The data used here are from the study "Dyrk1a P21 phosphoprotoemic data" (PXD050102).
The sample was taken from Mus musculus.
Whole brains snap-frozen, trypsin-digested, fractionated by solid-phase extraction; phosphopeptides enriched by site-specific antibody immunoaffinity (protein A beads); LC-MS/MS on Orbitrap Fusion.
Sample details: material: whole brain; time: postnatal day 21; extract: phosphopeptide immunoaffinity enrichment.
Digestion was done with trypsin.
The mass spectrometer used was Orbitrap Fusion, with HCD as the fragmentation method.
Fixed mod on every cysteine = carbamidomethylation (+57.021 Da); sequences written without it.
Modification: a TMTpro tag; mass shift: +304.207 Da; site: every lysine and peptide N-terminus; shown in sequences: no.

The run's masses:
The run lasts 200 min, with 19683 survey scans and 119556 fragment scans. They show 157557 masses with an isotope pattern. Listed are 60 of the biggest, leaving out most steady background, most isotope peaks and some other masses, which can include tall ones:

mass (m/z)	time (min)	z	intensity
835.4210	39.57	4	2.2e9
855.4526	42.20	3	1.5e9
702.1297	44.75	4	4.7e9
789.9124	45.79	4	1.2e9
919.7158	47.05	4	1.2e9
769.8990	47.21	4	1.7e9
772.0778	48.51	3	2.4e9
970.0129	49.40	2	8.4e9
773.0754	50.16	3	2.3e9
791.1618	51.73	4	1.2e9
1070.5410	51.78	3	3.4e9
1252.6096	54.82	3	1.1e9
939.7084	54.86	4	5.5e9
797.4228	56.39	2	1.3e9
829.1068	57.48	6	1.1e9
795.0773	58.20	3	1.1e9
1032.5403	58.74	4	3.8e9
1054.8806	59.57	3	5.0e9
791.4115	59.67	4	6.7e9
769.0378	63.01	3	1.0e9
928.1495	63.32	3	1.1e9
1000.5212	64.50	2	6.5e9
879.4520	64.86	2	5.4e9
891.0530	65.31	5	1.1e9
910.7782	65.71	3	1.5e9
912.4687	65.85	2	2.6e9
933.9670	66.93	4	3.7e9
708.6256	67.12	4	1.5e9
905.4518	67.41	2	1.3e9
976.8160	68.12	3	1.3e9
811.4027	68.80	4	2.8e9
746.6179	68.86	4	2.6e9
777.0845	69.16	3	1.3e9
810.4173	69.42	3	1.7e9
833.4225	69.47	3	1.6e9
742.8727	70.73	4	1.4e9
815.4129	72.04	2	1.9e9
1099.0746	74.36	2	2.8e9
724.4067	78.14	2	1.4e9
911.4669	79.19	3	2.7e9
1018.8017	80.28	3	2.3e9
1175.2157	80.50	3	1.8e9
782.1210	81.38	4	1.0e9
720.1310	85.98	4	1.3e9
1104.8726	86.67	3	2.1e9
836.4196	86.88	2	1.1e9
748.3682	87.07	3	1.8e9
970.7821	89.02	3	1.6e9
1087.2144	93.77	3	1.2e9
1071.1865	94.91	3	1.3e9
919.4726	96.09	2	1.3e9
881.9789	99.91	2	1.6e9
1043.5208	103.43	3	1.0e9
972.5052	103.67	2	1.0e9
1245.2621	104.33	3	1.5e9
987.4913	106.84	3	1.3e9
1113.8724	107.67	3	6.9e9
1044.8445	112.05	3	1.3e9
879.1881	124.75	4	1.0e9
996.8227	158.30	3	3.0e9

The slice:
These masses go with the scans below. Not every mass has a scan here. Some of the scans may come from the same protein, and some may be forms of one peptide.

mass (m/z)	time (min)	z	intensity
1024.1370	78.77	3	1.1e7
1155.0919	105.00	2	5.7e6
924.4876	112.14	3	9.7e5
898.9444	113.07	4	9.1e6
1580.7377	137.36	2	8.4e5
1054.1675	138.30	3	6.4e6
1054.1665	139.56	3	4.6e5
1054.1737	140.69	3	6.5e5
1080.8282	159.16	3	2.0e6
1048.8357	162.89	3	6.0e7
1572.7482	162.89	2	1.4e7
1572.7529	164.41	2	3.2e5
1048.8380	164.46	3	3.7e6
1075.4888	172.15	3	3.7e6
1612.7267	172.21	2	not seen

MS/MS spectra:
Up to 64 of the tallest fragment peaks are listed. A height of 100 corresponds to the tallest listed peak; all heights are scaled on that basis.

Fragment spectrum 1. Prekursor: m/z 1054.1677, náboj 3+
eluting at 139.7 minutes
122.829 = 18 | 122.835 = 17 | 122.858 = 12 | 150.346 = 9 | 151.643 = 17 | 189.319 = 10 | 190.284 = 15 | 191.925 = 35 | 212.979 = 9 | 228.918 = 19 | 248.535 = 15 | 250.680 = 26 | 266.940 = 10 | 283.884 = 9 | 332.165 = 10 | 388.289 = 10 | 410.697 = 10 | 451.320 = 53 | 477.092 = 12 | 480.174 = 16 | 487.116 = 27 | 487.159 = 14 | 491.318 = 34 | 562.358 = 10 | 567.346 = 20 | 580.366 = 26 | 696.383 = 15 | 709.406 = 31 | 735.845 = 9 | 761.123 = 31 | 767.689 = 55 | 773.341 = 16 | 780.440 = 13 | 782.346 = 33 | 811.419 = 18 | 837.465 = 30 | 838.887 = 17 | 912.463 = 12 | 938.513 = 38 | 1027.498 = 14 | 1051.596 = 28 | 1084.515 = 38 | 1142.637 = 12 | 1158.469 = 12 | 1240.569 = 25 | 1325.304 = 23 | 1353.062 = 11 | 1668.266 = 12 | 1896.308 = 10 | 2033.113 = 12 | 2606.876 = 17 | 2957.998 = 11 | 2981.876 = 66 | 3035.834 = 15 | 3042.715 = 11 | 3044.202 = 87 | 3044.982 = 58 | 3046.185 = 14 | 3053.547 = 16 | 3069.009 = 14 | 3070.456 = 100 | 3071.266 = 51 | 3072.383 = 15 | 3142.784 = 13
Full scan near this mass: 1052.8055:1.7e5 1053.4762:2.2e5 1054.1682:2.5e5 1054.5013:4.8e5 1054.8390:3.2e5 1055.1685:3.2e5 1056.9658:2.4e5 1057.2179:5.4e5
Best match: YVEDTDGSS[+79.9663]PEDLM[+15.9949]AVLTGAEEK
P(correct): 85%
Other contenders: YVEDTDGS[+79.9663]SPEDLM[+15.9949]AVLTGAEEK (10%)
Fragment ions (top candidate): internal LM[+15.9949]A 332.165, y(1) 451.320, y(2)-H2O 562.358, b(2) 567.346, y(2) 580.366, b(3) 696.383, y(3) 709.406, y(4) 780.440, b(4) 811.419, y(5) 837.465, b(5) 912.463, y(6) 938.513, b(6) 1027.498, y(7) 1051.596, b(7) 1084.515, b(9)-H3PO4 1240.569

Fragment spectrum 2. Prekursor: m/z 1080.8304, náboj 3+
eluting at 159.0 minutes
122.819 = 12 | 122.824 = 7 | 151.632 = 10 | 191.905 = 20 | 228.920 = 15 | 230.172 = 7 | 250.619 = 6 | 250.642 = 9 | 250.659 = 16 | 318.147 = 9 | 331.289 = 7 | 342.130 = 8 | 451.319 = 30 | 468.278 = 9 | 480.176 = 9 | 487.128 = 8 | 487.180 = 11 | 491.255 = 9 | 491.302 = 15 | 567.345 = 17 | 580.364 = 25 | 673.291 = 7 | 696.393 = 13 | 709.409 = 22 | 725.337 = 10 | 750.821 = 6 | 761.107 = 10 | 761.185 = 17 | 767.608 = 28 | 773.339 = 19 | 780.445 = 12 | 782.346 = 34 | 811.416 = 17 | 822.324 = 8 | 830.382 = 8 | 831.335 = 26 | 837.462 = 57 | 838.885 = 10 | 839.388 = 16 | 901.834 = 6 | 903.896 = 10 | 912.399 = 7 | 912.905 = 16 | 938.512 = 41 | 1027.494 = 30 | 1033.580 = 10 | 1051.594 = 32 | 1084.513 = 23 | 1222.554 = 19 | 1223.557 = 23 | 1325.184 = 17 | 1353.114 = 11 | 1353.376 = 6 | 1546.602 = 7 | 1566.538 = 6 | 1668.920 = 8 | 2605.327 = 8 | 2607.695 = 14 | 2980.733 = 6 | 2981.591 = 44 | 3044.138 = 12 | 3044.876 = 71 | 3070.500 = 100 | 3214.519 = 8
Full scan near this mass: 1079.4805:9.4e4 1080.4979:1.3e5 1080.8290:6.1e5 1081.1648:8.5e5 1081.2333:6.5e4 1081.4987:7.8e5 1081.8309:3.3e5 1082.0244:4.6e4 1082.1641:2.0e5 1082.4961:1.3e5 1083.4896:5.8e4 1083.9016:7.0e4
Compared with scan 1, this peptide measures about 79.99 Da heavier. The peaks in common include scan 1's b(7), y(1), y(2), y(3), y(4), y(5), y(6) and y(7).
Best match: YVEDTDGS[+79.9663]S[+79.9663]PEDLM[+15.9949]AVLTGAEEK
P(correct): 90%
Other contenders: none found
Fragment ions: internal M[+15.9949]AV 318.147, internal PED 342.130, y(1) 451.319, b(1) 468.278, b(2) 567.345, y(2) 580.364, internal PEDLM[+15.9949]A 673.291, b(3) 696.393, y(3) 709.409, y(4) 780.445, b(4) 811.416, y(5) 837.462, y(6) 938.512, b(6) 1027.494, y(7)-H2O 1033.580, y(7) 1051.594, b(7) 1084.513

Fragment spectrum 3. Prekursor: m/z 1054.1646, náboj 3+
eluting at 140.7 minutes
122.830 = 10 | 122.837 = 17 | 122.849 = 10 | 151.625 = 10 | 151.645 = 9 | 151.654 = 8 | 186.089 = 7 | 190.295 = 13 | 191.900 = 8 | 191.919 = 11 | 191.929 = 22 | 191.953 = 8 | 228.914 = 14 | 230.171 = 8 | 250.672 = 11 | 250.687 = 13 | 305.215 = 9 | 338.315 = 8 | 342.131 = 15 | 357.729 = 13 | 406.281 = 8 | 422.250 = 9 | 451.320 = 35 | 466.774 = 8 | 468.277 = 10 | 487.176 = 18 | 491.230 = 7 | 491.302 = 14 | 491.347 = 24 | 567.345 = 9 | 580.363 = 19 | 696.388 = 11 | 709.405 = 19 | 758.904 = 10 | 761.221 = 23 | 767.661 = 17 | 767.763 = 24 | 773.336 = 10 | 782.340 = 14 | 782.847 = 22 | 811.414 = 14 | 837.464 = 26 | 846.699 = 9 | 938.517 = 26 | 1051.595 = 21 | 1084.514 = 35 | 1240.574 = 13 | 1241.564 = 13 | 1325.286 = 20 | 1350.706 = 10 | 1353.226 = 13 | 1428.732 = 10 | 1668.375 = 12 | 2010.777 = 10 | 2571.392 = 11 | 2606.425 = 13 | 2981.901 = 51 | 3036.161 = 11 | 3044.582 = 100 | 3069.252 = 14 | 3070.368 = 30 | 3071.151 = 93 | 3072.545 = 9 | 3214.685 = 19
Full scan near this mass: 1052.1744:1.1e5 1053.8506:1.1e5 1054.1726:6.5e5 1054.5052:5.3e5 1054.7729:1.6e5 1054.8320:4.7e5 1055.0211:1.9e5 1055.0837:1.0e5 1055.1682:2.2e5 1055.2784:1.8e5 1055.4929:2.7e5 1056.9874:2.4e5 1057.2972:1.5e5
The same precursor as scan 1. Shared peaks include scan 1's b(4), b(7), y(1), y(2), y(3), y(5), y(6) and y(7).
Best match: YVEDTDGSS[+79.9663]PEDLM[+15.9949]AVLTGAEEK
P(correct): 90%
Other contenders: YVEDTDGS[+79.9663]SPEDLM[+15.9949]AVLTGAEEK (10%)
Fragment ions (top candidate): tag ion 305.215, internal PED 342.131, y(1) 451.320, b(1) 468.277, b(2) 567.345, y(2) 580.363, b(3) 696.388, y(3) 709.405, b(4) 811.414, y(5) 837.464, y(6) 938.517, y(7) 1051.595, b(7) 1084.514, b(9)-H3PO4 1240.574

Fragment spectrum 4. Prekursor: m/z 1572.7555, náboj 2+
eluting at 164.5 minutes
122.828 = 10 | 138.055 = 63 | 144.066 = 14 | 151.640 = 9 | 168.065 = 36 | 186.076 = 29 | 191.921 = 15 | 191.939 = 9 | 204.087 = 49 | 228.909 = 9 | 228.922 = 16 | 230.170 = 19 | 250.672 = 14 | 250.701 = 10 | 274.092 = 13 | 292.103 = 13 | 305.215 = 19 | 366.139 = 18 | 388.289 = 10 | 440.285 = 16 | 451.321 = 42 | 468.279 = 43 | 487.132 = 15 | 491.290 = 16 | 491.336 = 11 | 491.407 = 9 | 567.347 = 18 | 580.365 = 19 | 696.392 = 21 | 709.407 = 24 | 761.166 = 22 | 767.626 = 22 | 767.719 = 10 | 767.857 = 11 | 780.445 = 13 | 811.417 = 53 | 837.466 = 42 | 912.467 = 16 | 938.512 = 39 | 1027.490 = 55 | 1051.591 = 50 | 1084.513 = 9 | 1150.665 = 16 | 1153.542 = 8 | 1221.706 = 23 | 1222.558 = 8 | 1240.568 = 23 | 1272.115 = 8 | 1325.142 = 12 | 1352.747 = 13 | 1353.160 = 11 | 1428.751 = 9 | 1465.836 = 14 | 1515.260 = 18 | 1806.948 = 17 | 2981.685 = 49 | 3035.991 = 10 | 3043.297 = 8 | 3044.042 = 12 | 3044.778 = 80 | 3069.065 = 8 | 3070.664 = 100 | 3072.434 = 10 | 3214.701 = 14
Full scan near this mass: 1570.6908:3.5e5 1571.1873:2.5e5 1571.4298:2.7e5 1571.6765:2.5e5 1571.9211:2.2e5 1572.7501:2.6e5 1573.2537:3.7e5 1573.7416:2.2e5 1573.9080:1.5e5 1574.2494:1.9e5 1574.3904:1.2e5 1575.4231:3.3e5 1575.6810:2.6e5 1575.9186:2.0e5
Compared with scan 3, the neutral mass is about 15.98 Da lighter. Shared peaks include that scan's b(4), b(7), y(1), y(2), y(3), y(5), y(6) and y(7).
Best match: YVEDTDGSS[+79.9663]PEDLMAVLTGAEEK
P(correct): 65%
Other contenders: YVEDTDGS[+79.9663]SPEDLMAVLTGAEEK (35%)
Fragment ions (top candidate): tag ion 305.215, a(1) 440.285, y(1) 451.321, b(1) 468.279, b(2) 567.347, y(2) 580.365, b(3) 696.392, y(3) 709.407, y(4) 780.445, b(4) 811.417, y(5) 837.466, b(5) 912.467, y(6) 938.512, b(6) 1027.490, y(7) 1051.591, b(7) 1084.513, y(8) 1150.665, b(8)-H2O 1153.542, y(9) 1221.706, b(9)-H3PO4 1240.568, y(10) 1352.747, y(11) 1465.836, y(14) 1806.948

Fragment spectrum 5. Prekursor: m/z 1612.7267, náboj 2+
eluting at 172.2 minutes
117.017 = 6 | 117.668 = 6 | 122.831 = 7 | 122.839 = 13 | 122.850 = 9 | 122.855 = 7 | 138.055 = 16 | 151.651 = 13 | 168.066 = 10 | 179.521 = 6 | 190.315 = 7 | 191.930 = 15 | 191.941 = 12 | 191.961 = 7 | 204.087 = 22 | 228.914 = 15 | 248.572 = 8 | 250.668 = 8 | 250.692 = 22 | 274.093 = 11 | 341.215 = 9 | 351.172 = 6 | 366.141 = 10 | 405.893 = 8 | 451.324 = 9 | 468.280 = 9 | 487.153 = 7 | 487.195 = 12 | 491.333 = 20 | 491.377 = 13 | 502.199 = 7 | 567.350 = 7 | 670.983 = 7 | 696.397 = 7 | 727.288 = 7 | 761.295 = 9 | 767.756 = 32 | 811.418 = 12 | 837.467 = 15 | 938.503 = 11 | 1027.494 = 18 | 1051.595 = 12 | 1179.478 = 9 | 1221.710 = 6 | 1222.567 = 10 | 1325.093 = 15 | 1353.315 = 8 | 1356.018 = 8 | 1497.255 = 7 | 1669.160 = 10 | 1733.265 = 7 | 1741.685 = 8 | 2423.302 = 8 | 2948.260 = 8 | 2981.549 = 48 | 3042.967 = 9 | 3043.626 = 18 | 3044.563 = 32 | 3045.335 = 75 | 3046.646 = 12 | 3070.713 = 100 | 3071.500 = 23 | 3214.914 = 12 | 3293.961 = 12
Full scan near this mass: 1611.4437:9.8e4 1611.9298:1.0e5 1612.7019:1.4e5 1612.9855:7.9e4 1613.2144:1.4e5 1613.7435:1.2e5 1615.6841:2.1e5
Against scan 2, this peptide measures about 16.03 Da lighter. Shared peaks include that scan's b(2), b(3), b(4), b(6), y(1), y(5), y(6) and y(7).
Best match: YVEDTDGS[+79.9663]S[+79.9663]PEDLMAVLTGAEEK
P(correct): 85%
Other contenders: none found
Fragment ions: y(1) 451.324, b(1) 468.280, b(2) 567.350, b(3) 696.397, b(4) 811.418, y(5) 837.467, y(6) 938.503, b(6) 1027.494, y(7) 1051.595, y(9) 1221.710

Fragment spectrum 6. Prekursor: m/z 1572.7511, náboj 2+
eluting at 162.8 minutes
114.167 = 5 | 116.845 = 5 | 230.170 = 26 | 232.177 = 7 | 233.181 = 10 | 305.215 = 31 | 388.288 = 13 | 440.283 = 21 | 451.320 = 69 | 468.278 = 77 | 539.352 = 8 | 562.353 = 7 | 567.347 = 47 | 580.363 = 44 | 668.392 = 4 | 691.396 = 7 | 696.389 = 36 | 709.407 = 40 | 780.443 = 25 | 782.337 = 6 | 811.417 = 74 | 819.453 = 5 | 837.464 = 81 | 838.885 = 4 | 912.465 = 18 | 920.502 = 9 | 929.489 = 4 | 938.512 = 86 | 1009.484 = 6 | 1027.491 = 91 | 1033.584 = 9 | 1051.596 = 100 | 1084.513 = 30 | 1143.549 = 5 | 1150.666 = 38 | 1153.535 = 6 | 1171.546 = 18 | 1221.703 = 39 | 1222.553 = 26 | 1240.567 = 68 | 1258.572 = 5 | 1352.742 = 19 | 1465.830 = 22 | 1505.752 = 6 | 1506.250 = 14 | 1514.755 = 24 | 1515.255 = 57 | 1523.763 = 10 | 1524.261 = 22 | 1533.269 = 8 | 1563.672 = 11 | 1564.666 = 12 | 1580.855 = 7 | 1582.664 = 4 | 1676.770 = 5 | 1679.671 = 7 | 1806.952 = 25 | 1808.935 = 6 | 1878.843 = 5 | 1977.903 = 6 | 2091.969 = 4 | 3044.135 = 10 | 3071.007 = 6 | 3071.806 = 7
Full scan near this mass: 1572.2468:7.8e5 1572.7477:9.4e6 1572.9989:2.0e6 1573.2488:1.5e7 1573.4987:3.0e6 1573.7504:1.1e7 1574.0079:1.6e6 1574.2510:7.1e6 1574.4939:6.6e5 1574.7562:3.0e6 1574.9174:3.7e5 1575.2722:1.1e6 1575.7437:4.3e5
Compared with scan 5, the neutral mass is about 79.95 Da lighter. Recurring here: scan 5's b(3), b(4), b(6), y(1), y(5), y(6), y(7) and y(9).
Best match: YVEDTDGSS[+79.9663]PEDLMAVLTGAEEK
P(correct): 98%
Other contenders: none found
Fragment ions: tag ion 305.215, a(1) 440.283, y(1) 451.320, b(1) 468.278, a(2) 539.352, y(2)-H2O 562.353, b(2) 567.347, y(2) 580.363, a(3) 668.392, y(3)-H2O 691.396, b(3) 696.389, y(3) 709.407, y(4) 780.443, b(4) 811.417, y(5)-H2O 819.453, y(5) 837.464, b(5) 912.465, y(6)-H2O 920.502, y(6) 938.512, b(6)-H2O 1009.484, b(6) 1027.491, y(7)-H2O 1033.584, y(7) 1051.596, b(7) 1084.513, a(8) 1143.549, y(8) 1150.666, b(8)-H2O 1153.535, b(8) 1171.546, y(9) 1221.703, b(9)-H3PO4 1240.567, y(10) 1352.742, y(11) 1465.830, prec-H3PO4^2 1523.763, prec-H3PO4^2 13C 1524.261, y(12) 1580.855, b(12) 1679.671, y(14) 1806.952

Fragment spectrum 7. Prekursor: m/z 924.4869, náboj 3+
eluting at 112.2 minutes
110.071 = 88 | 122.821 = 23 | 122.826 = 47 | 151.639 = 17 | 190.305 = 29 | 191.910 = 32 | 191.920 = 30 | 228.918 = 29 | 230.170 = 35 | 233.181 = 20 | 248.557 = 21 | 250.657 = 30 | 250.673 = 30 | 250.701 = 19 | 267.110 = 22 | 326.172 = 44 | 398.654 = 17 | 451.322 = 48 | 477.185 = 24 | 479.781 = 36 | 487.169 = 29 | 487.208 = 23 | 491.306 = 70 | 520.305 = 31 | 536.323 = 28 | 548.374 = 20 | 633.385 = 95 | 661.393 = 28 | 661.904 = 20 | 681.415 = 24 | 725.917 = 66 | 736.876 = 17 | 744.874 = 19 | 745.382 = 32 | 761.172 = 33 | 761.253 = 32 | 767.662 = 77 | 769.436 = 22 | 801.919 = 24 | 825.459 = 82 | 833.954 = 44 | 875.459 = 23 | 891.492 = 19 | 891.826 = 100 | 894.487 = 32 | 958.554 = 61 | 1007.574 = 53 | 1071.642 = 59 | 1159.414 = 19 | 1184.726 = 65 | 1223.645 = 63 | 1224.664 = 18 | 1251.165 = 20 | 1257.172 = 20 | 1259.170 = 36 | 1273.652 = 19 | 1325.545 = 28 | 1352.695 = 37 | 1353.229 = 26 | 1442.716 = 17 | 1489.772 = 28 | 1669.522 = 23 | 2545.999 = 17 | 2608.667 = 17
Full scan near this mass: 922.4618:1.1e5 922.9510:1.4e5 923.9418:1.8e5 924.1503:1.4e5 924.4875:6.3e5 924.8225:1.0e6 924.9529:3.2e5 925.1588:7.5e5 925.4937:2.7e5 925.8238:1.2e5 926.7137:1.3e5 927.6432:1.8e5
Best match: NTLPVELLHESELS[+79.9663]GSETK
P(correct): 90%
Other contenders: NTLPVELLHESELSGS[+79.9663]ETK (5%)
Fragment ions (top candidate): Imm-H 110.071, internal HE 267.110, internal PVE 326.172, y(1) 451.322, b(2) 520.305, b(3) 633.385, b(9)^2 661.393, y(3) 681.415, b(10)^2 725.917, y(11)-H3PO4^2 745.382, b(11)^2 769.436, y(12)-H3PO4^2 801.919, y(5) 825.459, b(12)^2 833.954, prec-H3PO4^3 891.826, y(6)-H3PO4 894.487, b(6) 958.554, y(7)-H3PO4 1007.574, b(7) 1071.642, b(8) 1184.726, y(9)-H3PO4 1223.645, y(10)-H3PO4 1352.695, y(11)-H3PO4 1489.772

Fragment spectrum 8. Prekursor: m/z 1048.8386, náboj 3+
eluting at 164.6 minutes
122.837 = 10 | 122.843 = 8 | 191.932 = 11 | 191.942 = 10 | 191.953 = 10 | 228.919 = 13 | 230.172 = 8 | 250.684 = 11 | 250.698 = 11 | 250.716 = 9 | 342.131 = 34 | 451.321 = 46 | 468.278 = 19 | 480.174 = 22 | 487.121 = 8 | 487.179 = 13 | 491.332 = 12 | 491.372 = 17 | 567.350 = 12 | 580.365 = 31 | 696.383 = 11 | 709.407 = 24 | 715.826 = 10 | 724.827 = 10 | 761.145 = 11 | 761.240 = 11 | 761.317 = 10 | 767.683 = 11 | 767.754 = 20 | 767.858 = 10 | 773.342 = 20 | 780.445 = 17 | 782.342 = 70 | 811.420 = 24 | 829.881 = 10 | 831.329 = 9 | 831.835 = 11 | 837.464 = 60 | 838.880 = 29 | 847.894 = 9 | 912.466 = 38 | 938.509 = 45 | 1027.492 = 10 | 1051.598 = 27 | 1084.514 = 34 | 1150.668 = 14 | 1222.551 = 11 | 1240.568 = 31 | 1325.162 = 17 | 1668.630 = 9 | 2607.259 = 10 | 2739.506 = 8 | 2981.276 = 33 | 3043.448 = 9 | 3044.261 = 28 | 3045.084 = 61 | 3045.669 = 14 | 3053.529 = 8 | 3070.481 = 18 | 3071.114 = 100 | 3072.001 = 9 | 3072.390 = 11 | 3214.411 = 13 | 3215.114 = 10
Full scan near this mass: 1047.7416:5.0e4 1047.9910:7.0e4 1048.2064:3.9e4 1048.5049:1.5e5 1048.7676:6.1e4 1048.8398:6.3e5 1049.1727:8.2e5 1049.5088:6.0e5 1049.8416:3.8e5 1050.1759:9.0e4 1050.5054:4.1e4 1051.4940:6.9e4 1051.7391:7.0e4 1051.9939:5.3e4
The same neutral mass as scan 6, in a different charge state, but 2 min later. The peaks in common include scan 6's y(1), y(2), y(3), y(4), y(5), y(6), y(7) and y(8).
Best match: YVEDTDGSS[+79.9663]PEDLMAVLTGAEEK
P(correct): 80%
Other contenders: YVEDTDGS[+79.9663]SPEDLMAVLTGAEEK (20%)
Fragment ions (top candidate): internal PED 342.131, y(1) 451.321, b(1) 468.278, b(2) 567.350, y(2) 580.365, b(3) 696.383, y(3) 709.407, y(4) 780.445, b(4) 811.420, y(5) 837.464, b(5) 912.466, y(6) 938.509, b(6) 1027.492, y(7) 1051.598, b(7) 1084.514, y(8) 1150.668, b(9)-H3PO4 1240.568

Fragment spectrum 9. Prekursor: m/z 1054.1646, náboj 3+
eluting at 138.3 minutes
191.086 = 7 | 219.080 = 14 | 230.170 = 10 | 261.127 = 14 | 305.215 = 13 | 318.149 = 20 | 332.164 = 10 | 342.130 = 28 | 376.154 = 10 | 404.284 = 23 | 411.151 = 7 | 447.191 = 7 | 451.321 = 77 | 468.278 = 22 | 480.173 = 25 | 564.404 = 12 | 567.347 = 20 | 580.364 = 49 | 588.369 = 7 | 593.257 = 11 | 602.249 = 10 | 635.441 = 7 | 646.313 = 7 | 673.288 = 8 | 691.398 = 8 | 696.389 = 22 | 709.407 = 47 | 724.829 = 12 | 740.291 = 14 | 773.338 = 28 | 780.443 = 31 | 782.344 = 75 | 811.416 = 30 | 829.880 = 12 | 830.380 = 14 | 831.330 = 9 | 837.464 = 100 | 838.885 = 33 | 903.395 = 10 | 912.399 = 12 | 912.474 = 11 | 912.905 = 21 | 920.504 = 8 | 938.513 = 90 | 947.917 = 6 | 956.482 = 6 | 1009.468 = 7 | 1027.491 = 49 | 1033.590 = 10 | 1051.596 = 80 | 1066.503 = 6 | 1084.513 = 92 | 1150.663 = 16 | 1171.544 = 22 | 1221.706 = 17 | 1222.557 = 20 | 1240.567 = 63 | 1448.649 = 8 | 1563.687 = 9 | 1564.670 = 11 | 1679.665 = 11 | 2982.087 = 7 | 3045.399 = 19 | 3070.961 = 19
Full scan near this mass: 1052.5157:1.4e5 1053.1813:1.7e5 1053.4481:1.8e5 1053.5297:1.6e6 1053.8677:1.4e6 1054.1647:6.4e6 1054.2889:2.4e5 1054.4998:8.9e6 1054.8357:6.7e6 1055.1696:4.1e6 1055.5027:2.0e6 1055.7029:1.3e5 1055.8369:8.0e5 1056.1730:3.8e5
Same precursor as scan 3, but 2 min earlier. The peaks in common include scan 3's b(4), b(7), y(1), y(2), y(3), y(5), y(6) and y(7).
Best match: YVEDTDGSS[+79.9663]PEDLM[+15.9949]AVLTGAEEK
P(correct): 98%
Other contenders: none found
Fragment ions: internal M[+15.9949]A-CO 191.086, internal M[+15.9949]A 219.080, internal LM[+15.9949] 261.127, tag ion 305.215, internal M[+15.9949]AV 318.149, internal LM[+15.9949]A 332.164, internal PED 342.130, internal DLM[+15.9949] 376.154, internal DLM[+15.9949]A 447.191, y(1) 451.321, b(1) 468.278, b(2) 567.347, y(2) 580.364, internal PEDLM[+15.9949] 602.249, internal PEDLM[+15.9949]A 673.288, y(3)-H2O 691.398, b(3) 696.389, y(3) 709.407, y(4) 780.443, b(4) 811.416, y(5) 837.464, y(6)-H2O 920.504, y(6) 938.513, b(6) 1027.491, y(7)-H2O 1033.590, y(7) 1051.596, b(7)-H2O 1066.503, b(7) 1084.513, y(8) 1150.663, b(8) 1171.544, y(9) 1221.706, b(9)-H3PO4 1240.567, b(12) 1679.665

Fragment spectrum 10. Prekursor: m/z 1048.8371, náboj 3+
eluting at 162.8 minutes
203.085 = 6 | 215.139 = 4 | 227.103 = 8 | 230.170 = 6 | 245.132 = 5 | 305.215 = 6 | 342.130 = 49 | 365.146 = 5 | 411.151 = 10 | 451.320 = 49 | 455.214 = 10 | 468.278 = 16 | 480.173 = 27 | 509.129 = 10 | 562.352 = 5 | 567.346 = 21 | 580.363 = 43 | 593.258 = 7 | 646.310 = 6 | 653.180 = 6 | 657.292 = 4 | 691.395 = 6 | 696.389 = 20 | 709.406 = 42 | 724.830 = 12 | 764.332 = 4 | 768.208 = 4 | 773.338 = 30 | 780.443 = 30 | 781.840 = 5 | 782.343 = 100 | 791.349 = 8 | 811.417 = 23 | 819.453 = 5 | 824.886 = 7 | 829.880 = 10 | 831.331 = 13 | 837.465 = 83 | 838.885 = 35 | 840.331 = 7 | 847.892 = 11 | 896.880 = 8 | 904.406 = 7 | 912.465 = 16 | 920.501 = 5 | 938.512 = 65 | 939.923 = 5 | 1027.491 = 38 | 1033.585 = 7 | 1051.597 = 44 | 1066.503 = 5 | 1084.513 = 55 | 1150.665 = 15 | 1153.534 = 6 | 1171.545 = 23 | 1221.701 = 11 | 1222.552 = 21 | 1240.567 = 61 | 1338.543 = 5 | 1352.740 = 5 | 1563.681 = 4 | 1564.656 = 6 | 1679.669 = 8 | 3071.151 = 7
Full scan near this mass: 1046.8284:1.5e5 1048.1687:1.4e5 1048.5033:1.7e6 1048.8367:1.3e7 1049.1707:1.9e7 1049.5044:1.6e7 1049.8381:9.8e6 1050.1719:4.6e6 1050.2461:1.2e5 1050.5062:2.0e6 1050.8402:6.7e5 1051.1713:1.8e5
Same neutral mass as scan 6, in a different charge state and at about the same time. Recurring here: scan 6's y(3), y(4), y(5), y(6), y(7), y(8), y(9) and y(10).
Best match: YVEDTDGSS[+79.9663]PEDLMAVLTGAEEK
P(correct): 98%
Other contenders: none found
Fragment ions: internal MA 203.085, internal LT 215.139, internal PE 227.103, internal LM 245.132, tag ion 305.215, internal PED 342.130, y(1) 451.320, internal PEDL 455.214, b(1) 468.278, internal S[+79.9663]PED 509.129, y(2)-H2O 562.352, b(2) 567.346, y(2) 580.363, internal PEDLMA 657.292, y(3)-H2O 691.395, b(3) 696.389, y(3) 709.406, y(4) 780.443, b(4) 811.417, y(5)-H2O 819.453, y(5) 837.465, b(5) 912.465, y(6)-H2O 920.501, y(6) 938.512, b(6) 1027.491, y(7)-H2O 1033.585, y(7) 1051.597, b(7)-H2O 1066.503, b(7) 1084.513, y(8) 1150.665, b(8)-H2O 1153.534, b(8) 1171.545, y(9) 1221.701, b(9)-H3PO4 1240.567, b(9) 1338.543, y(10) 1352.740, b(12) 1679.669

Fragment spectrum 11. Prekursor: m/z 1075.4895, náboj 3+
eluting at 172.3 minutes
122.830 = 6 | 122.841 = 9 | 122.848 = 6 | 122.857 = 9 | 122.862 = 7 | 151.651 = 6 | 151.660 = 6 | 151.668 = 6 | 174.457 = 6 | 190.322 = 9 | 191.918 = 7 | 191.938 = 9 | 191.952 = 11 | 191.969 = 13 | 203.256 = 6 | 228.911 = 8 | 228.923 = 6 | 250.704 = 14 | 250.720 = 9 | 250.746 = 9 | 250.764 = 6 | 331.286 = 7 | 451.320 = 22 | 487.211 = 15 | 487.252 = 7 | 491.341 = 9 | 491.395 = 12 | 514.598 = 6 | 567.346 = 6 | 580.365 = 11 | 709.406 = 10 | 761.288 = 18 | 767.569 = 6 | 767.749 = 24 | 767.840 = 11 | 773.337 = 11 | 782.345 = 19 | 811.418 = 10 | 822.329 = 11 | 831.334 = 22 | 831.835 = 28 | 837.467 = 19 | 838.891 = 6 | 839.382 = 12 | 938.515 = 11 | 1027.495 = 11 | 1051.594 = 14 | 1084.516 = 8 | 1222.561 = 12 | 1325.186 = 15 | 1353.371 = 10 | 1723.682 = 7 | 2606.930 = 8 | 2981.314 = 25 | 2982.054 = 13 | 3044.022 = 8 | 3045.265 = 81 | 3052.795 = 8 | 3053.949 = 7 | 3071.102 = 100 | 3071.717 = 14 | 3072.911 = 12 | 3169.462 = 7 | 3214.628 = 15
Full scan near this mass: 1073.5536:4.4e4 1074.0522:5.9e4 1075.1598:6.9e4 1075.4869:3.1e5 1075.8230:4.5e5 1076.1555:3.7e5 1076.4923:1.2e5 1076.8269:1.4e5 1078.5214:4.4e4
Same neutral mass as scan 5, at another charge and at about the same time. Recurring here: that scan's b(2), b(4), b(6), y(1), y(5), y(6) and y(7).
Best match: YVEDTDGS[+79.9663]S[+79.9663]PEDLMAVLTGAEEK
P(correct): 90%
Other contenders: none found
Fragment ions: y(1) 451.320, b(2) 567.346, y(2) 580.365, y(3) 709.406, b(4) 811.418, y(5) 837.467, y(6) 938.515, b(6) 1027.495, y(7) 1051.594, b(7) 1084.516

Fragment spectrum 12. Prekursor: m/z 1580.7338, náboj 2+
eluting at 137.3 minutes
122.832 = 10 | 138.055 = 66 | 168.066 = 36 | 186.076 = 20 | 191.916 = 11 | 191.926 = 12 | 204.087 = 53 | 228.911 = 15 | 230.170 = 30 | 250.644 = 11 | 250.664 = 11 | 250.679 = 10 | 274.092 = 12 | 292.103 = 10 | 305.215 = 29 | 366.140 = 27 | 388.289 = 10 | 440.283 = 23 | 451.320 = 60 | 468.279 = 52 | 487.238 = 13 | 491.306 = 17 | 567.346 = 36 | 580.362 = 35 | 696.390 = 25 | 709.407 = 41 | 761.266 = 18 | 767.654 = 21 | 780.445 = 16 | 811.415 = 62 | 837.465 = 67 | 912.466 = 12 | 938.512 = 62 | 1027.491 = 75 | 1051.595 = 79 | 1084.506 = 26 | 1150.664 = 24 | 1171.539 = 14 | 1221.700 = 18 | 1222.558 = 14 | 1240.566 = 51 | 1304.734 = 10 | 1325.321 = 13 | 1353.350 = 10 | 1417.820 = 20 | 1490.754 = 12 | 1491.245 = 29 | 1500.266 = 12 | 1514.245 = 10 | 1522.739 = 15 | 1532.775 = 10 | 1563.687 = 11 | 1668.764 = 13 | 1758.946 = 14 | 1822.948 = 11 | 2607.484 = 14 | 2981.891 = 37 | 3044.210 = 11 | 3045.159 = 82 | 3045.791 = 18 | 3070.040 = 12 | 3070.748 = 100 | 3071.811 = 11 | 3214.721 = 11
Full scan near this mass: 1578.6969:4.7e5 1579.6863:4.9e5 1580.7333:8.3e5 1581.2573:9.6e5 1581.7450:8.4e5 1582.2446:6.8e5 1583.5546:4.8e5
The same neutral mass as scan 3, at another charge, but 3 min earlier. The peaks in common include that scan's b(4), b(7), y(1), y(2), y(3), y(5), y(6) and y(7).
Best match: YVEDTDGSS[+79.9663]PEDLM[+15.9949]AVLTGAEEK
P(correct): 98%
Other contenders: none found
Fragment ions: tag ion 305.215, a(1) 440.283, y(1) 451.320, b(1) 468.279, b(2) 567.346, y(2) 580.362, b(3) 696.390, y(3) 709.407, y(4) 780.445, b(4) 811.415, y(5) 837.465, b(5) 912.466, y(6) 938.512, b(6) 1027.491, y(7) 1051.595, b(7) 1084.506, y(8) 1150.664, b(8) 1171.539, y(9) 1221.700, b(9)-H3PO4 1240.566, y(10)-CH4SO 1304.734, y(11)-CH4SO 1417.820, y(14)-CH4SO 1758.946, y(14) 1822.948

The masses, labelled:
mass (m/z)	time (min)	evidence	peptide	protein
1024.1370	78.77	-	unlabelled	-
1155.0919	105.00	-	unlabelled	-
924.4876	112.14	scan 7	NTLPVELLHESELS[+79.9663]GSETK (site uncertain)	Rtn3
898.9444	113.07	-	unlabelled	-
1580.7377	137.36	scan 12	YVEDTDGSS[+79.9663]PEDLM[+15.9949]AVLTGAEEK	Rtn3
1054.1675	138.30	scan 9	YVEDTDGSS[+79.9663]PEDLM[+15.9949]AVLTGAEEK	Rtn3
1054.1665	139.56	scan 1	YVEDTDGSS[+79.9663]PEDLM[+15.9949]AVLTGAEEK (site uncertain)	Rtn3
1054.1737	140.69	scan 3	YVEDTDGSS[+79.9663]PEDLM[+15.9949]AVLTGAEEK (site uncertain)	Rtn3
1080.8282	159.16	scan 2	YVEDTDGS[+79.9663]S[+79.9663]PEDLM[+15.9949]AVLTGAEEK	Rtn3
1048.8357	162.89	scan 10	YVEDTDGSS[+79.9663]PEDLMAVLTGAEEK	Rtn3
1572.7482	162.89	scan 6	YVEDTDGSS[+79.9663]PEDLMAVLTGAEEK	Rtn3
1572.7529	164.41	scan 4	YVEDTDGSS[+79.9663]PEDLMAVLTGAEEK (site uncertain)	Rtn3
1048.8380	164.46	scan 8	YVEDTDGSS[+79.9663]PEDLMAVLTGAEEK (site uncertain)	Rtn3
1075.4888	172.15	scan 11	YVEDTDGS[+79.9663]S[+79.9663]PEDLMAVLTGAEEK	Rtn3
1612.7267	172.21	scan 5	YVEDTDGS[+79.9663]S[+79.9663]PEDLMAVLTGAEEK	Rtn3

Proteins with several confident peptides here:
- Scans 1, 2, 3, 4, 5, 6, 7, 8, 9, 10, 11 and 12: 2 peptides of Reticulon-3 (Rtn3, Q9ES97). These scans cover residues 589-611 and 634-652 of its 964 residues.